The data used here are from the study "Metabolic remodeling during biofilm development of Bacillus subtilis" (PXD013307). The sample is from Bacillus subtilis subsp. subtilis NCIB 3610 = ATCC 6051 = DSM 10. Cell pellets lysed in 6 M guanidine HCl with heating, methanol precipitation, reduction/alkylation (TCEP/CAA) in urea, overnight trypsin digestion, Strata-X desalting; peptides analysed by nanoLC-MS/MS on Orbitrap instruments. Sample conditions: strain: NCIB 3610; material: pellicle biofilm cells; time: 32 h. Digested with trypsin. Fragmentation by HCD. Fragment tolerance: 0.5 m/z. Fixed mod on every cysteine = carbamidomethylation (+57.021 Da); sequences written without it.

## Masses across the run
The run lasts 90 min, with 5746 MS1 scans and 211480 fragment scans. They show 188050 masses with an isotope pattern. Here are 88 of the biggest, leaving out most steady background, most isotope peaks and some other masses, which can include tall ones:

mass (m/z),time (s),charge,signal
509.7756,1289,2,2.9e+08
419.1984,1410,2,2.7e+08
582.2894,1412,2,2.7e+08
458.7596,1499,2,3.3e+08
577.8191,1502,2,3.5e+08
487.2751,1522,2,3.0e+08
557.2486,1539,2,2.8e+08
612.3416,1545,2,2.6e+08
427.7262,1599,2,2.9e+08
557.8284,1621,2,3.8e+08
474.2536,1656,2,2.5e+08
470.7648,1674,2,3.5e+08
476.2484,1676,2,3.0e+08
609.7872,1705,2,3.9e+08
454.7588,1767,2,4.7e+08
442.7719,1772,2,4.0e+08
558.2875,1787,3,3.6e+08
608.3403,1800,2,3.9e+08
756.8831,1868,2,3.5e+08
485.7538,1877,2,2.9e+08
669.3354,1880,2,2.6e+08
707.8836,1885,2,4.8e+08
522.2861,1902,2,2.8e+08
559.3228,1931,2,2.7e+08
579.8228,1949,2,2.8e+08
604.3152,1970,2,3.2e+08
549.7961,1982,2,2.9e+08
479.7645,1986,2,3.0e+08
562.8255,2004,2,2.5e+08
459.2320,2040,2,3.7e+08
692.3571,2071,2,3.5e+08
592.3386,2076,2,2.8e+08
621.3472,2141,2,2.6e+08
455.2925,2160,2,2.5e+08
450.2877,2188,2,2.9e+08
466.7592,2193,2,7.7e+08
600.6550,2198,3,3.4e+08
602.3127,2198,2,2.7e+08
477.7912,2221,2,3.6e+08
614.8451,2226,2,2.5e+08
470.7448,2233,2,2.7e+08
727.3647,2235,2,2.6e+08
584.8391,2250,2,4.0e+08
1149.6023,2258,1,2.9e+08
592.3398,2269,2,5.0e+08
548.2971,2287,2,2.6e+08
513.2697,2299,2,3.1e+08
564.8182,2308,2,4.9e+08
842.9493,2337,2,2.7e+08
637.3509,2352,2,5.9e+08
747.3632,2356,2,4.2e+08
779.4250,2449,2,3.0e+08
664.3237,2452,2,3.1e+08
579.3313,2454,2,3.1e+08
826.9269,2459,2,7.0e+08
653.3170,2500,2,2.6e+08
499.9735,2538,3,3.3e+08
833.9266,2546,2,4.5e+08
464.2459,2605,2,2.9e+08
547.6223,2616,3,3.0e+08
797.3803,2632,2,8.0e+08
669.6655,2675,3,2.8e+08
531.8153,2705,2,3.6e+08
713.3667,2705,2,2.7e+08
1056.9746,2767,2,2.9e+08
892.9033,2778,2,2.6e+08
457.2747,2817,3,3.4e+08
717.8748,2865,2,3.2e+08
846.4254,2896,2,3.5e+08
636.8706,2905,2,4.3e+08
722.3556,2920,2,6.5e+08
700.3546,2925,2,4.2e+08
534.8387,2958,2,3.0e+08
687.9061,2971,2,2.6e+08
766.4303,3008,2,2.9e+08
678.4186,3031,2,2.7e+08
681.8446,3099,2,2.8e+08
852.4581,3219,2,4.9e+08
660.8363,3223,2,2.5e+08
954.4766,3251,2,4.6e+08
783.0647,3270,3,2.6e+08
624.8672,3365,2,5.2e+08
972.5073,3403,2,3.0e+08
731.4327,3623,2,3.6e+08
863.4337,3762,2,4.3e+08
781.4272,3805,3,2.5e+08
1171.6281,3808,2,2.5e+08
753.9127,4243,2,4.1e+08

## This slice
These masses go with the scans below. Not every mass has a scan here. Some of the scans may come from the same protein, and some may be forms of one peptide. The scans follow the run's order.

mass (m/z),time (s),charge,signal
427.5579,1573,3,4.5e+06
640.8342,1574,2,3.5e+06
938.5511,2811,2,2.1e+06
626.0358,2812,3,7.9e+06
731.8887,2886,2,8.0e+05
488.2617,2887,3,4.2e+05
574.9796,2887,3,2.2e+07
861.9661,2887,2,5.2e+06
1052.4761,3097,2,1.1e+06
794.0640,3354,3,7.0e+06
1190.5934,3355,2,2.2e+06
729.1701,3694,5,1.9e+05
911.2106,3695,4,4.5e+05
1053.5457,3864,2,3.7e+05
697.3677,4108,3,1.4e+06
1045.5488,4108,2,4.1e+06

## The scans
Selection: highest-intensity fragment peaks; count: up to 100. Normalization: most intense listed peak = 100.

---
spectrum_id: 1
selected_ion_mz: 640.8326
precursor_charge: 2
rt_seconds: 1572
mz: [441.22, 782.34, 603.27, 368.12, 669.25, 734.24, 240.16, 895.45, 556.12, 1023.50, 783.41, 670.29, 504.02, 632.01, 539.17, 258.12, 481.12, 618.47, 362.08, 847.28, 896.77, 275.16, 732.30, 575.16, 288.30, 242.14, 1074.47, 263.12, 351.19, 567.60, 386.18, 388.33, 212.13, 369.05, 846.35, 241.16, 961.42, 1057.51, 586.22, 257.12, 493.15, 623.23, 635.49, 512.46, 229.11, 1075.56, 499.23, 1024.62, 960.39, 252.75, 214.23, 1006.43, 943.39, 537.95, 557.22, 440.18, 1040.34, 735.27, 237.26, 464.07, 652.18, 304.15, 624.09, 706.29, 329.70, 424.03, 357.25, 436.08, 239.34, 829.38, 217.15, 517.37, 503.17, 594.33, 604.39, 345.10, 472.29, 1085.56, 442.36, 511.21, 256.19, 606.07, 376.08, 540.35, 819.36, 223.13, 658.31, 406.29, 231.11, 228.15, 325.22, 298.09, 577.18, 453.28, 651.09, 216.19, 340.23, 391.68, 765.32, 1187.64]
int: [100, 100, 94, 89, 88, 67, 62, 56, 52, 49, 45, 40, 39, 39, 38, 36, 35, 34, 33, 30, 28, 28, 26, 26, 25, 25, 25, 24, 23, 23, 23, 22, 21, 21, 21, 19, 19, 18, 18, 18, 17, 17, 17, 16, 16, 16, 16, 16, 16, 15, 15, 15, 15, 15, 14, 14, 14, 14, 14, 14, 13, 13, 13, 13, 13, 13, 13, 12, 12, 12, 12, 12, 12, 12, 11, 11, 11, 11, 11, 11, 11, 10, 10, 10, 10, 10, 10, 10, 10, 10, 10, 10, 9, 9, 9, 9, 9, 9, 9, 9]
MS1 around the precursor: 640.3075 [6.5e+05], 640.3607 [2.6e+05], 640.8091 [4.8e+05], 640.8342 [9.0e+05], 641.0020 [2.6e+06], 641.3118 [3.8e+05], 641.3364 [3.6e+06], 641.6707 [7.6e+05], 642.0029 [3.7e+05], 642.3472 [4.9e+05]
Explained peaks:
* 258.12 = b2
* 304.15 = y2
* 368.12 = b3-18
* 386.18 = b3
* 391.68 = y6^2
* 441.22 = y3
* 442.36 = y3 isotope
* 481.12 = b4-18
* 499.23 = b4
* 512.46 = y8^2
* 539.17 = y4-17
* 540.35 = y4-17 isotope
* 556.12 = y4
* 557.22 = y4 isotope
* 632.01 = prec-18^2
* 669.25 = y5
* 670.29 = y5 isotope
* 765.32 = y6-17
* 782.34 = y6
* 783.41 = y6 isotope
* 895.45 = y7
* 960.39 = b8-17
* 1023.50 = y8
* 1024.62 = y8 isotope
Suggested sequence: EQQLLLDHER (very strong)

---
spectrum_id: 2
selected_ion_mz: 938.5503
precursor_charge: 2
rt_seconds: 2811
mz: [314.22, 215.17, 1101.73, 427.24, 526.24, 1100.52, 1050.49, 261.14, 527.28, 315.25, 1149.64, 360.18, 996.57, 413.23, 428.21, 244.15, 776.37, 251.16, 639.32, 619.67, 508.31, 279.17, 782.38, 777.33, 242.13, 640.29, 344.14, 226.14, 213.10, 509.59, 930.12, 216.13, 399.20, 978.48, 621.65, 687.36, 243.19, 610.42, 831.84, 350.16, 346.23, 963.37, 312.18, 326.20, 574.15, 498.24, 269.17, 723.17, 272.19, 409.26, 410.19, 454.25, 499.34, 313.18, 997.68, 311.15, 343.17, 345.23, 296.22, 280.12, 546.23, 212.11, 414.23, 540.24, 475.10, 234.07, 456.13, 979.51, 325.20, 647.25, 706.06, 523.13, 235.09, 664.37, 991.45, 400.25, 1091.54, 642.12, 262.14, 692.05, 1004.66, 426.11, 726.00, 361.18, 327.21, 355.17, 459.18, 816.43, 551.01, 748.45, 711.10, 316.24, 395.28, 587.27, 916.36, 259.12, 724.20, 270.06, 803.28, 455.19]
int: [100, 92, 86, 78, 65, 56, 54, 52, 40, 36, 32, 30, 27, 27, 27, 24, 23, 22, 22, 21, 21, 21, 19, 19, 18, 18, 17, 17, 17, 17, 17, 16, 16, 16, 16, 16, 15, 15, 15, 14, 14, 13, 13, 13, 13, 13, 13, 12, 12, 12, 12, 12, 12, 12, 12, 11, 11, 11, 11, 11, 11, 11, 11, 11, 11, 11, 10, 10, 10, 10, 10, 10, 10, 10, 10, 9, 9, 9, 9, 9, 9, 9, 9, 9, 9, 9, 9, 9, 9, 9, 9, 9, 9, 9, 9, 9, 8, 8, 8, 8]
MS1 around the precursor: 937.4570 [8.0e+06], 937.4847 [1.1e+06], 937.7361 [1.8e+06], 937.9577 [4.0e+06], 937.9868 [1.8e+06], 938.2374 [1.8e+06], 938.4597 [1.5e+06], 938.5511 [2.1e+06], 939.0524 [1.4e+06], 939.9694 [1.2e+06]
Explained peaks:
* 215.17 = b2
* 261.14 = y2
* 296.22 = b3-18
* 314.22 = b3
* 360.18 = y3
* 361.18 = y3 isotope
* 399.20 = a4
* 409.26 = b4-18
* 427.24 = b4
* 428.21 = b4 isotope
* 459.18 = y4
* 498.24 = a5
* 508.31 = b5-18
* 526.24 = b5
* 546.23 = y5
* 639.32 = b6
* 647.25 = y6
* 748.45 = a7
* 776.37 = y7 or b7
* 1100.52 = y10
Suggested sequence: TLVIVIHPNLETSVVNK (very strong)

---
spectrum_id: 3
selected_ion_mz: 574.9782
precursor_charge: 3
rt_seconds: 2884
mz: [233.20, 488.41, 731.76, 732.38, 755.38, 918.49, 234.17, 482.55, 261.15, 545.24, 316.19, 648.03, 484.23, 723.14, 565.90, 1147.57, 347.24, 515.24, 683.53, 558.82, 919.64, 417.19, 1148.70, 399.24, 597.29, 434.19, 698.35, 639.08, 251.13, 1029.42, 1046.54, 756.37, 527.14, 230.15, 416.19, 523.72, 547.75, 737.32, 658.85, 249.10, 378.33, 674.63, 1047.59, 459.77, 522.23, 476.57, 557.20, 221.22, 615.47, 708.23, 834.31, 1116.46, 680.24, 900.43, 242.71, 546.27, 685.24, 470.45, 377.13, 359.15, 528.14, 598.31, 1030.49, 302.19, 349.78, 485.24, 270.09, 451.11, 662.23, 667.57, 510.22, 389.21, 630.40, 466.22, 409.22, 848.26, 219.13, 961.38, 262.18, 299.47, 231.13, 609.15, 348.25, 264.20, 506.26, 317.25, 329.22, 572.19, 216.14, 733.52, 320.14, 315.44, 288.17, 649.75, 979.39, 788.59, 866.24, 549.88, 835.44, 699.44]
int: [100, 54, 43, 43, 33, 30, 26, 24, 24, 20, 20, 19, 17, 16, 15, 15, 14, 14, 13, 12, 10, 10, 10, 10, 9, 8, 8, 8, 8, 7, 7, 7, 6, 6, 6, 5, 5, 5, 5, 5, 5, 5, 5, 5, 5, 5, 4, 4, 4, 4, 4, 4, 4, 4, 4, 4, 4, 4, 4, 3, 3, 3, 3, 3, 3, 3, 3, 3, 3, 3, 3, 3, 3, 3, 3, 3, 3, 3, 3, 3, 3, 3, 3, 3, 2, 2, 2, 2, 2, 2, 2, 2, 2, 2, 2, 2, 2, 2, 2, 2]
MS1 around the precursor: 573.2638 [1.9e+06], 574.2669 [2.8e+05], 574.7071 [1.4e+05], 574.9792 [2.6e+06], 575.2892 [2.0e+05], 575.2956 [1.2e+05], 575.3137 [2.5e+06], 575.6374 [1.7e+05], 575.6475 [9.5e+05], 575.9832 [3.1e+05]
Explained peaks:
* 216.14 = y2-18
* 233.20 = a2
* 261.15 = b2
* 329.22 = y3-18
* 347.24 = y3
* 459.77 = y8^2
* 466.22 = y4-18
* 484.23 = y4
* 485.24 = y4 isotope
* 488.41 = y13^3
* 515.24 = y9-17^2 or y9-18^2
* 523.72 = y9^2
* 597.29 = y5
* 598.31 = y5 isotope
* 648.03 = y11^2
* 683.53 = y12^2
* 698.35 = y6
* 699.44 = y6 isotope
* 731.76 = y13^2
* 755.38 = y7
* 756.37 = y7 isotope
* 918.49 = y8
* 919.64 = y8 isotope
* 1046.54 = y9
* 1047.59 = y9 isotope
* 1147.57 = y10
* 1148.70 = y10 isotope
Suggested sequence: FLPAFTQYGTLHLSK (very strong)

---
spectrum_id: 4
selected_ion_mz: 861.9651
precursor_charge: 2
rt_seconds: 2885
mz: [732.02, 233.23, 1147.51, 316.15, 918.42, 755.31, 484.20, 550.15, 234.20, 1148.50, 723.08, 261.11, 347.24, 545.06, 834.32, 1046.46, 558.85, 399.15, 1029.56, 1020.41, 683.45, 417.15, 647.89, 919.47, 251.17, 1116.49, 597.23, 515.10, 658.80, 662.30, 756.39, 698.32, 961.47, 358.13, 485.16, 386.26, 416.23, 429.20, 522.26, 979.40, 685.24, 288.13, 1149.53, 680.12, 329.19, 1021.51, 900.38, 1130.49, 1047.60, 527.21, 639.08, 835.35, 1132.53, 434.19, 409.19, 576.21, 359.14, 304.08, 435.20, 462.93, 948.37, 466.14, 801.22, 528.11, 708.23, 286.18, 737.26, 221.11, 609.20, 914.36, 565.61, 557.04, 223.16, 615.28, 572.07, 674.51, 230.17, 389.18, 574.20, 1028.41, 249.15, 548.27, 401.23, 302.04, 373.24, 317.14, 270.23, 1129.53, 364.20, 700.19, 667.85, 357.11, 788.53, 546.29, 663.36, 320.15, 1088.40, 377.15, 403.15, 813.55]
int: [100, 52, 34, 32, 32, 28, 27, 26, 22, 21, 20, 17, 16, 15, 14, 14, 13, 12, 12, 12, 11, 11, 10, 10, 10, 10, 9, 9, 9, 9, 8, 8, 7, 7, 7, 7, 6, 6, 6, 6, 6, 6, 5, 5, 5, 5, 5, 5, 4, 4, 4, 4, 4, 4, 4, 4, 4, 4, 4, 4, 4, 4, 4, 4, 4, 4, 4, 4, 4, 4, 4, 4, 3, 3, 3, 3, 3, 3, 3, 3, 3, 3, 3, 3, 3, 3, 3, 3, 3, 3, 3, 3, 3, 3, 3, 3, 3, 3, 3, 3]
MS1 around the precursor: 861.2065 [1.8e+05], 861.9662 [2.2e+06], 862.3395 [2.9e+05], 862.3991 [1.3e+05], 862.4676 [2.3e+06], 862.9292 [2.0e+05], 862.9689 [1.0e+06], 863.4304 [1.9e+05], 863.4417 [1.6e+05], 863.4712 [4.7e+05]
Same neutral mass as scan 3, at another charge and at about the same time. Recurring here: scan 3's y6, y7, y8, y9, y10, y11^2, y12^2 and y13^2.
Explained peaks:
* 233.23 = a2
* 261.11 = b2
* 329.19 = y3-18
* 347.24 = y3
* 358.13 = b3
* 401.23 = a4
* 429.20 = b4
* 484.20 = y4
* 485.16 = y4 isotope
* 548.27 = a5
* 576.21 = b5
* 597.23 = y5
* 647.89 = y11^2
* 683.45 = y12^2
* 698.32 = y6
* 732.02 = y13^2
* 755.31 = y7
* 756.39 = y7 isotope
* 900.38 = y8-18
* 918.42 = y8
* 919.47 = y8 isotope
* 1046.46 = y9
* 1047.60 = y9 isotope
* 1129.53 = y10-18
* 1130.49 = y10-17
* 1147.51 = y10
* 1148.50 = y10 isotope
Suggested sequence: FLPAFTQYGTLHLSK (very strong)

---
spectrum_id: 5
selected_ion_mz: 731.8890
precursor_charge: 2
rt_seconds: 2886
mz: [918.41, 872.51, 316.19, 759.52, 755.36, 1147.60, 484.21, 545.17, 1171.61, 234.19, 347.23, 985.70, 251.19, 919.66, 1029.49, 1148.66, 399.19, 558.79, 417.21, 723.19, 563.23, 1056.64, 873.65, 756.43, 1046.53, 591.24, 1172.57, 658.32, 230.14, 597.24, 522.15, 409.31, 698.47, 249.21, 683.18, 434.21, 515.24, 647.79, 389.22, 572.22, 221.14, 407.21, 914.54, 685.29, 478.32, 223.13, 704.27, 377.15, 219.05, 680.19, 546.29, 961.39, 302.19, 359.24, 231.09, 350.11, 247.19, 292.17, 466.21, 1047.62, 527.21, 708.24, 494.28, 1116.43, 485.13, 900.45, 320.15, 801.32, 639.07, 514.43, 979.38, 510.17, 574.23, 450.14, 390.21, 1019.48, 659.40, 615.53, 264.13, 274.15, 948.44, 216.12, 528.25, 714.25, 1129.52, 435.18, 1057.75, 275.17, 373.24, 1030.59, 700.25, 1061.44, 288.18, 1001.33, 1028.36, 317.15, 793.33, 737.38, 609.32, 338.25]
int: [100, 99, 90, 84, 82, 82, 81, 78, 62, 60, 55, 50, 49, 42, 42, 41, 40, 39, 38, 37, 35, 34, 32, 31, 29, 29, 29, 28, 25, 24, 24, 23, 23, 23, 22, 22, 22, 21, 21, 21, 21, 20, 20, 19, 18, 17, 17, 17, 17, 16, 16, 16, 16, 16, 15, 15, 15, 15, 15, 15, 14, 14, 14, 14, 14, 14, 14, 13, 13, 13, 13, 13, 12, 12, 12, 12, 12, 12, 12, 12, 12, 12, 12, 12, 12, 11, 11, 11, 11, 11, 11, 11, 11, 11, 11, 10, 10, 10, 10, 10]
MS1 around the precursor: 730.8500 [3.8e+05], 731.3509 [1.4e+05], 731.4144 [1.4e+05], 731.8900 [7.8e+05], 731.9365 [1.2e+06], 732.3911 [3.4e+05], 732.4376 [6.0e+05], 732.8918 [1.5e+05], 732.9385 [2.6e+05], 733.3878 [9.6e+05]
Against scan 3, the neutral mass is about 260.15 Da lighter. The two peak together, so the shorter may have broken off the longer in the ion source. Recurring here: scan 3's y3, y4, y5, y6, y7, y8, y9 and y10.
Explained peaks:
* 216.12 = y2-18
* 234.19 = y2
* 288.18 = a3
* 316.19 = b3
* 347.23 = y3
* 389.22 = a4
* 399.19 = b4-18
* 417.21 = b4
* 466.21 = y4-18
* 484.21 = y4
* 485.13 = y4 isotope
* 527.21 = b5-18
* 545.17 = b5
* 546.29 = b5 isotope
* 558.79 = b10^2
* 597.24 = y5
* 698.47 = y6
* 708.24 = b6
* 723.19 = prec-18^2
* 755.36 = y7
* 756.43 = y7 isotope
* 918.41 = y8
* 961.39 = b9-18
* 979.38 = b9
* 1046.53 = y9
* 1047.62 = y9 isotope
* 1116.43 = b10
* 1147.60 = y10
* 1148.66 = y10 isotope
Suggested sequence: PAFTQYGTLHLSK (very strong)

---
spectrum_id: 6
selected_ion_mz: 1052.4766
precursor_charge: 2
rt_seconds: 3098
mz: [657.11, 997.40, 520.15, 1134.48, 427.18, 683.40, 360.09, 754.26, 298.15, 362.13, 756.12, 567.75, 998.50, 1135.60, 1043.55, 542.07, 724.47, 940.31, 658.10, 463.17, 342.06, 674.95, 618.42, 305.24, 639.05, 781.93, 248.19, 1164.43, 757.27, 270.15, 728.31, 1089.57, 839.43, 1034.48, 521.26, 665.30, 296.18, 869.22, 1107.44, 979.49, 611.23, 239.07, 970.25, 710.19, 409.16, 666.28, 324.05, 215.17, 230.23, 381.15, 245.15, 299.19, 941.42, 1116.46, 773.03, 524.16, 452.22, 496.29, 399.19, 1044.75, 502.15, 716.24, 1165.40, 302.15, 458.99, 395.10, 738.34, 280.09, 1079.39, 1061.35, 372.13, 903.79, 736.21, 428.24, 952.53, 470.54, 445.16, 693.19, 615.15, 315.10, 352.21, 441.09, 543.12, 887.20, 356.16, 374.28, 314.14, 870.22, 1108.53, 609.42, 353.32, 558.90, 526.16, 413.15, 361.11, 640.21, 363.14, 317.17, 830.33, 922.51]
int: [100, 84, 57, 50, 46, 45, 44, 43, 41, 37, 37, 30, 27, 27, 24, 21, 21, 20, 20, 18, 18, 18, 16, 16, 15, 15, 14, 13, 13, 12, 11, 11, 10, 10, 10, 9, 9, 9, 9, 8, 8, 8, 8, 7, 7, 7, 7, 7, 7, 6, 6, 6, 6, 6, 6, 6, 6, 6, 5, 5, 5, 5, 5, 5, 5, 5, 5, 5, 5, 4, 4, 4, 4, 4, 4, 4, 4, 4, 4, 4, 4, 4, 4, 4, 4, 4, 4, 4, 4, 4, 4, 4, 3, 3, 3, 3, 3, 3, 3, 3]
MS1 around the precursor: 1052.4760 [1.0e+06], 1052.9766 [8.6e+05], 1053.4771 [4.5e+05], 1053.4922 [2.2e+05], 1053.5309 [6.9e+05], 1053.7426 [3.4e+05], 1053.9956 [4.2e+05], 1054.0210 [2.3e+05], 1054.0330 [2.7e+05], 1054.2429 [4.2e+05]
Explained peaks:
* 248.19 = y2
* 270.15 = a2
* 280.09 = b2-18
* 298.15 = b2
* 305.24 = y3
* 362.13 = y4
* 363.14 = y4 isotope
* 399.19 = a3
* 409.16 = b3-18
* 427.18 = b3
* 428.24 = b3 isotope
* 445.16 = y5-18
* 463.17 = y5
* 502.15 = y6-18
* 520.15 = y6
* 521.26 = y6 isotope
* 524.16 = b4-18
* 542.07 = b4
* 543.12 = b4 isotope
* 567.75 = y11^2
* 618.42 = y12^2
* 639.05 = b5-18
* 657.11 = b5
* 658.10 = b5 isotope
* 665.30 = y7-18
* 674.95 = y13^2
* 683.40 = y7
* 724.47 = y14^2
* 728.31 = a6
* 738.34 = b6-18
* 754.26 = y8
* 756.12 = b6
* 757.27 = b6 isotope
* 781.93 = y15^2
* 839.43 = y16^2
* 869.22 = b7
* 870.22 = b7 isotope
* 940.31 = y9
* 941.42 = y9 isotope
* 970.25 = b8
* 979.49 = y10-18 or b18^2
* 997.40 = y10
* 998.50 = y10 isotope
* 1043.55 = prec-18^2
* 1107.44 = b9
* 1108.53 = b9 isotope
* 1116.46 = y11-18
* 1134.48 = y11
* 1135.60 = y11 isotope
* 1164.43 = b10
* 1165.40 = b10 isotope
Suggested sequence: (-17.03)-QWEDDVLTHGWAYGTGGTK (very strong)

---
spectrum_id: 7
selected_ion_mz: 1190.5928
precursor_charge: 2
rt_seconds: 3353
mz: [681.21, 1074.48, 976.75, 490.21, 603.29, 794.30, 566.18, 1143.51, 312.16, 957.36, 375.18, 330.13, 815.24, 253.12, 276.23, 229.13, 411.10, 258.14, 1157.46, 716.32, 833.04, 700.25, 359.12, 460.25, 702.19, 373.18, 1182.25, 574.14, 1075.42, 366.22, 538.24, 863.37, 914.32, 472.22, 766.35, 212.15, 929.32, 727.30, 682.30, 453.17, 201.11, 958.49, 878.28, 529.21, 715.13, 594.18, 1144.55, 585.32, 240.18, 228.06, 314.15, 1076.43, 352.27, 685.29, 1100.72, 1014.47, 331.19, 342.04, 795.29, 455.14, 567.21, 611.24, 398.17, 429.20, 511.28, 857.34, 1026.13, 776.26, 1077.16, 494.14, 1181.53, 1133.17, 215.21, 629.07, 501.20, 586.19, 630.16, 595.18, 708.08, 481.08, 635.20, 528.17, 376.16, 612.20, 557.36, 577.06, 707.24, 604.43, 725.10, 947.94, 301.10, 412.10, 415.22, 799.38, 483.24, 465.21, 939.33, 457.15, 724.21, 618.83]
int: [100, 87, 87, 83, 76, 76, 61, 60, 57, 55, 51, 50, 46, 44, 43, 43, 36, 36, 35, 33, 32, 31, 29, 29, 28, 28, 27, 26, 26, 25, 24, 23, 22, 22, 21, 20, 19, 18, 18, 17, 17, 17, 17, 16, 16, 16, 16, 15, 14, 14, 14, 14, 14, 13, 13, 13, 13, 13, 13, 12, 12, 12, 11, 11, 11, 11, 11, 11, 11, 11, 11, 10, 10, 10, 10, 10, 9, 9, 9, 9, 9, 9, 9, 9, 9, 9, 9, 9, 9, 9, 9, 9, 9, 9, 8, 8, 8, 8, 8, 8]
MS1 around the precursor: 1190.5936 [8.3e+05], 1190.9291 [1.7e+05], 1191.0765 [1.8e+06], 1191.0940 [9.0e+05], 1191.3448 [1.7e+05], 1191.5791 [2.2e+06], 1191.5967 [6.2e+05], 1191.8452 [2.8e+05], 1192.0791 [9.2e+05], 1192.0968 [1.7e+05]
Explained peaks:
* 201.11 = a2
* 229.13 = b2
* 276.23 = y2
* 312.16 = b3-18
* 330.13 = b3
* 375.18 = y3
* 376.16 = y3 isotope
* 411.10 = b4-18
* 412.10 = b4-18 isotope
* 429.20 = b4
* 472.22 = y4-18
* 490.21 = y4
* 538.24 = a5
* 566.18 = b5
* 567.21 = b5 isotope
* 585.32 = y5-18
* 603.29 = y5
* 604.43 = y5 isotope
* 681.21 = b6
* 682.30 = b6 isotope
* 716.32 = y6
* 766.35 = a7
* 776.26 = b7-18
* 794.30 = b7
* 795.29 = b7 isotope
* 833.04 = b14^2
* 863.37 = y7
* 939.33 = b8-18
* 957.36 = b8
* 958.49 = b8 isotope
* 976.75 = y16^2
* 1014.47 = b9
* 1026.13 = y17^2
* 1074.48 = y9
* 1075.42 = y9 isotope
* 1133.17 = y19^2
* 1143.51 = b10
* 1144.55 = b10 isotope
* 1181.53 = prec-18^2
Suggested sequence: DITVHDLYGEYPNFIIDVEK (very strong)

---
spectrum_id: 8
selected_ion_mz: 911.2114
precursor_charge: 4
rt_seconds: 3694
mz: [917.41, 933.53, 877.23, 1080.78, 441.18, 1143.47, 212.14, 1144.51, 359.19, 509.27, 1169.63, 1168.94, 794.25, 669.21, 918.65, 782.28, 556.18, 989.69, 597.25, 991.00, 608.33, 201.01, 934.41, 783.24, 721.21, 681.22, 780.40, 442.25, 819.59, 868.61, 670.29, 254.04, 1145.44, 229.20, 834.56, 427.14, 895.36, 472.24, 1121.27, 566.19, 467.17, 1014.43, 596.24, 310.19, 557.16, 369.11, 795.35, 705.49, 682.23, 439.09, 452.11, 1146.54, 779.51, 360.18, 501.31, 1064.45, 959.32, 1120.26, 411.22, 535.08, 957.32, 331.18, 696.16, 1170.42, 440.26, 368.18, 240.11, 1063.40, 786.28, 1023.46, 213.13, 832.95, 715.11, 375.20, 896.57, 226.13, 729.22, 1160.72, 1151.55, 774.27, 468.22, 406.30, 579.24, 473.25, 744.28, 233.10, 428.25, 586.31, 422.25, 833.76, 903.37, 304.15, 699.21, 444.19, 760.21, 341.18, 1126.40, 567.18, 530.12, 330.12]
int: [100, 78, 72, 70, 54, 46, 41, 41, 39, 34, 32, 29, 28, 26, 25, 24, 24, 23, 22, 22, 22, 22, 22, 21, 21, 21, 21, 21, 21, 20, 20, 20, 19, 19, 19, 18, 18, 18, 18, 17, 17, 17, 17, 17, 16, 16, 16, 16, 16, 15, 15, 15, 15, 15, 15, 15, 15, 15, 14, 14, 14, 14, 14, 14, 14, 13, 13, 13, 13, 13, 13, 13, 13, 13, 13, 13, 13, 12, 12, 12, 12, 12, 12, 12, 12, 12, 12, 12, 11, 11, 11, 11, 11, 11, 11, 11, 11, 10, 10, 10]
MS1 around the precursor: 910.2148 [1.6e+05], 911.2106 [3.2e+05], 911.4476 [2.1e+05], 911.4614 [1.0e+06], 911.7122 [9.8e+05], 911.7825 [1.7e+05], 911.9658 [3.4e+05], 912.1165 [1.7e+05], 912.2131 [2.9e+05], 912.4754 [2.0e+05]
Compared with scan 7, the neutral mass is about 1261.65 Da heavier. Recurring here: that scan's b3, b5, b6, b7, b8, b9, b10 and b14^2.
Explained peaks:
* 201.01 = a2
* 304.15 = y2
* 330.12 = b3
* 341.18 = b6^2
* 441.18 = y3
* 442.25 = y3 isotope
* 556.18 = y4
* 566.19 = b5
* 669.21 = y5
* 681.22 = b6
* 782.28 = y6
* 794.25 = b7
* 795.35 = b7 isotope
* 832.95 = b14^2
* 895.36 = y7
* 957.32 = b8
* 989.69 = y16^2
* 1014.43 = b9
* 1023.46 = y8
* 1120.26 = y18^2
* 1143.47 = b10
* 1144.51 = b10 isotope
* 1151.55 = y9
Suggested sequence: DITVHDLYGEYPNFIIDVEKEQQLLLDHER (very strong)

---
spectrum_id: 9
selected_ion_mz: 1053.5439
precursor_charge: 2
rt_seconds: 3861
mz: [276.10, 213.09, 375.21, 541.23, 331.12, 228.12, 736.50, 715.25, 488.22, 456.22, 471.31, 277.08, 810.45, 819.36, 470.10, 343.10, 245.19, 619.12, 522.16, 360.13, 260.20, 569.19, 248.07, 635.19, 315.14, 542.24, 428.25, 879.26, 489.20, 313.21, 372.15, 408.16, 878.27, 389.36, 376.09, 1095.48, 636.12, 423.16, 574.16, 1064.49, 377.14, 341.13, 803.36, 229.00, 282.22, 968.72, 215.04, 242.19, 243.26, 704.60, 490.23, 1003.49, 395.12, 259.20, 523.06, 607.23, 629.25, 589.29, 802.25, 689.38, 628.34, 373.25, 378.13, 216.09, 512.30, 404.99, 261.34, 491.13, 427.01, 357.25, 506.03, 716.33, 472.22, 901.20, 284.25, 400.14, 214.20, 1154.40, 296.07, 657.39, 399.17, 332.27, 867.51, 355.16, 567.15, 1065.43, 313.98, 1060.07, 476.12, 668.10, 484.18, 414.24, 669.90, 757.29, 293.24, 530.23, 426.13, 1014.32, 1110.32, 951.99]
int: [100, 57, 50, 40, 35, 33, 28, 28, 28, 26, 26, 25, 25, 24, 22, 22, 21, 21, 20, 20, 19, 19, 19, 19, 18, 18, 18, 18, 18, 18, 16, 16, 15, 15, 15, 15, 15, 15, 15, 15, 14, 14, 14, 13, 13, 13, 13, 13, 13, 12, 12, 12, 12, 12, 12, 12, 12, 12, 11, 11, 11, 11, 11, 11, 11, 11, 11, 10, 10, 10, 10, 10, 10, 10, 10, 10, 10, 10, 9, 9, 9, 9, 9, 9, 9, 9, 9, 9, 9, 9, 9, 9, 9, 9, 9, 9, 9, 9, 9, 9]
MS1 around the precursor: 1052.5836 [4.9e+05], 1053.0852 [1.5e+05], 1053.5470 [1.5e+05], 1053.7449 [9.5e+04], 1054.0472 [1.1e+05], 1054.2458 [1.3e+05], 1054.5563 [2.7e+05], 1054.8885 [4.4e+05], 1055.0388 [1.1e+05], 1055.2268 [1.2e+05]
Explained peaks:
* 213.09 = b2
* 260.20 = y2
* 355.16 = y3-18
* 360.13 = b3
* 470.10 = b4-18
* 471.31 = b4-17
* 472.22 = b4-17 isotope
* 488.22 = b4
* 541.23 = y5
* 542.24 = y5 isotope
* 607.23 = a5
* 628.34 = y6
* 635.19 = b5
* 715.25 = y7 or b6-17
* 878.27 = y8
* 879.26 = b7
* 1064.49 = y9
* 1065.43 = y9 isotope
Suggested sequence: IVFQFPM(+15.99)YWYSSPALLK (very strong)

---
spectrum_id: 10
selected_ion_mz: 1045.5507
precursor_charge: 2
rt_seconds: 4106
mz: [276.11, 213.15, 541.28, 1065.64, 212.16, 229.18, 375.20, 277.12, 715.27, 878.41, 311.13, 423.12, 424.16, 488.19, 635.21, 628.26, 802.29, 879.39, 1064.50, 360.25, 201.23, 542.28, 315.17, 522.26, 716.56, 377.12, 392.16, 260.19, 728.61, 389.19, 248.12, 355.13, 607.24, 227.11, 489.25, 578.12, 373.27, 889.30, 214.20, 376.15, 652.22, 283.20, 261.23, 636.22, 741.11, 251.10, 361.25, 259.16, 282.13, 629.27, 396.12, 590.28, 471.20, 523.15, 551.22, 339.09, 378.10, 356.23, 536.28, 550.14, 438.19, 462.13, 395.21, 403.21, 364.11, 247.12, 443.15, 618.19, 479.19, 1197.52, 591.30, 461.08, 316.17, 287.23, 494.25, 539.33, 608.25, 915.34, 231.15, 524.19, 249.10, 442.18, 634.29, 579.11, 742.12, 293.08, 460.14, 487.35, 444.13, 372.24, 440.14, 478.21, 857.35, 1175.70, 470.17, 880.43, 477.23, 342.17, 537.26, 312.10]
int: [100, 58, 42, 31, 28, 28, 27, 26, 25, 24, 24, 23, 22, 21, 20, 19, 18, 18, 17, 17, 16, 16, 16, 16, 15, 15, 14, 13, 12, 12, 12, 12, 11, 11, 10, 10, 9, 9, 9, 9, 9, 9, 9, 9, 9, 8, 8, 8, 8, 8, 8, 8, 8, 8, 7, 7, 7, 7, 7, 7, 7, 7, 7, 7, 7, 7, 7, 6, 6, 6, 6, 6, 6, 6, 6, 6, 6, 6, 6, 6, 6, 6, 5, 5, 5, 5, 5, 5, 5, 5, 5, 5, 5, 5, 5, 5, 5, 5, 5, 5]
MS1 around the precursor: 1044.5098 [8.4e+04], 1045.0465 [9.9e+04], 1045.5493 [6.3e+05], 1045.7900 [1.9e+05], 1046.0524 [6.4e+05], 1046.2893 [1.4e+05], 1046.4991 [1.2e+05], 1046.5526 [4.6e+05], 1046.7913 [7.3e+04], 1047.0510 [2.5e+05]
Against scan 9, this peptide measures about 15.99 Da lighter. Recurring here: that scan's b3, b4, b5, y2, y5, y6, y8 and y9.
Explained peaks:
* 213.15 = b2
* 260.19 = y2
* 342.17 = b3-18
* 355.13 = y3-18
* 360.25 = b3
* 373.27 = y3
* 460.14 = a4
* 470.17 = b4-18
* 471.20 = b4-17
* 488.19 = b4
* 541.28 = y5
* 542.28 = y5 isotope
* 607.24 = a5
* 618.19 = b5-17
* 628.26 = y6
* 629.27 = y6 isotope
* 635.21 = b5
* 636.22 = b5 isotope
* 715.27 = y7 or b6-17
* 728.61 = y12^2
* 878.41 = y8
* 1064.50 = y9
Suggested sequence: IVFQFPMYWYSSPALLK (very strong)

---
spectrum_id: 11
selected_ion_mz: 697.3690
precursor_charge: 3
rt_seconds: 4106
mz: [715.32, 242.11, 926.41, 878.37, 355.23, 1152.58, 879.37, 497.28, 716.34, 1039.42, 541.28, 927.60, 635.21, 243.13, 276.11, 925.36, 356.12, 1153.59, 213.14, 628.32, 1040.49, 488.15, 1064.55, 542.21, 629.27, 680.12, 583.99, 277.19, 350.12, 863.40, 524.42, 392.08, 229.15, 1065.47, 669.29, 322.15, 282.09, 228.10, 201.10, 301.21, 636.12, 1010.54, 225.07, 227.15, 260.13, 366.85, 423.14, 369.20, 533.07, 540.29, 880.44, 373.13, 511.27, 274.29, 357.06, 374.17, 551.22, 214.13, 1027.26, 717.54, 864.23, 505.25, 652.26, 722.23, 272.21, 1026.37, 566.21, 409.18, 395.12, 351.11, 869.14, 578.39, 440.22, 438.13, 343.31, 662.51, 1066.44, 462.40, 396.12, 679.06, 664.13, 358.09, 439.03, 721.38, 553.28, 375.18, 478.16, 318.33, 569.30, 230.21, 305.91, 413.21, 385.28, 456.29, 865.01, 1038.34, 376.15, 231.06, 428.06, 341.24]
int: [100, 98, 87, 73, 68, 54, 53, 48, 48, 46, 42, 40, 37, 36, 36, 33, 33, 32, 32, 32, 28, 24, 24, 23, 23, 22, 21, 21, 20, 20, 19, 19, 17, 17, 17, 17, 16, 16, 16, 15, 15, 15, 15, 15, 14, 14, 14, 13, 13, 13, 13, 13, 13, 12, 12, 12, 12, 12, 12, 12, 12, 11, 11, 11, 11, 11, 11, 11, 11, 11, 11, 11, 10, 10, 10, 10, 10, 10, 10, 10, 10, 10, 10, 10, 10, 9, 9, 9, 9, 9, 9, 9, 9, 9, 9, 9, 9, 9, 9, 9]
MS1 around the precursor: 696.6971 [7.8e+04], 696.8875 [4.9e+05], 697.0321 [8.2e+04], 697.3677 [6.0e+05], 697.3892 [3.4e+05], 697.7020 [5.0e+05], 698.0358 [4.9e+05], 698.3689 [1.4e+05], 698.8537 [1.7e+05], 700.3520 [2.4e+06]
The same neutral mass as scan 10, in a different charge state and at about the same time. Shared peaks include that scan's b4, b5, y2, y3, y5, y6, y8 and y9.
Explained peaks:
* 213.14 = b2
* 242.11 = y2-18
* 260.13 = y2
* 355.23 = y3-18
* 373.13 = y3
* 488.15 = b4
* 541.28 = y5
* 628.32 = y6
* 635.21 = b5
* 636.12 = b5 isotope
* 715.32 = y7
* 716.34 = y7 isotope
* 863.40 = b7
* 864.23 = b7 isotope
* 878.37 = y8
* 1026.37 = b8
* 1064.55 = y9
* 1065.47 = y9 isotope
Suggested sequence: IVFQFPMYWYSSPALLK (very strong)

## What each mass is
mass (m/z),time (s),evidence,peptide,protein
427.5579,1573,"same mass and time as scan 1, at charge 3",EQQLLLDHER,yrkL
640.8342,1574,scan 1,EQQLLLDHER,yrkL
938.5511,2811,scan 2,TLVIVIHPNLETSVVNK,yrkL
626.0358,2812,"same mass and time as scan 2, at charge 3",TLVIVIHPNLETSVVNK,yrkL
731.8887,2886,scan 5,PAFTQYGTLHLSK,yrkL
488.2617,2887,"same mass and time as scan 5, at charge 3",PAFTQYGTLHLSK,yrkL
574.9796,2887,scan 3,FLPAFTQYGTLHLSK,yrkL
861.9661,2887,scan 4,FLPAFTQYGTLHLSK,yrkL
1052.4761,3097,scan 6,(-17.03)-QWEDDVLTHGWAYGTGGTK,yrkL
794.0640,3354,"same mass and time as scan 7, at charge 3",DITVHDLYGEYPNFIIDVEK,yrkL
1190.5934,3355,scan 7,DITVHDLYGEYPNFIIDVEK,yrkL
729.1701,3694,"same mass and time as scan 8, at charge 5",DITVHDLYGEYPNFIIDVEKEQQLLLDHER,yrkL
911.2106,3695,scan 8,DITVHDLYGEYPNFIIDVEKEQQLLLDHER,yrkL
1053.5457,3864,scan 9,IVFQFPM(+15.99)YWYSSPALLK,yrkL
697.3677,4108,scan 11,IVFQFPMYWYSSPALLK,yrkL
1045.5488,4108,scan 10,IVFQFPMYWYSSPALLK,yrkL

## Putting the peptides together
- Scans 1, 2, 3, 4, 5, 6, 7, 8, 9, 10 and 11: 8 peptides of Uncharacterized NAD(P)H oxidoreductase YrkL (yrkL, P54439). These scans cover residues 3-19, 30-95 and 142-156 of its 174 residues.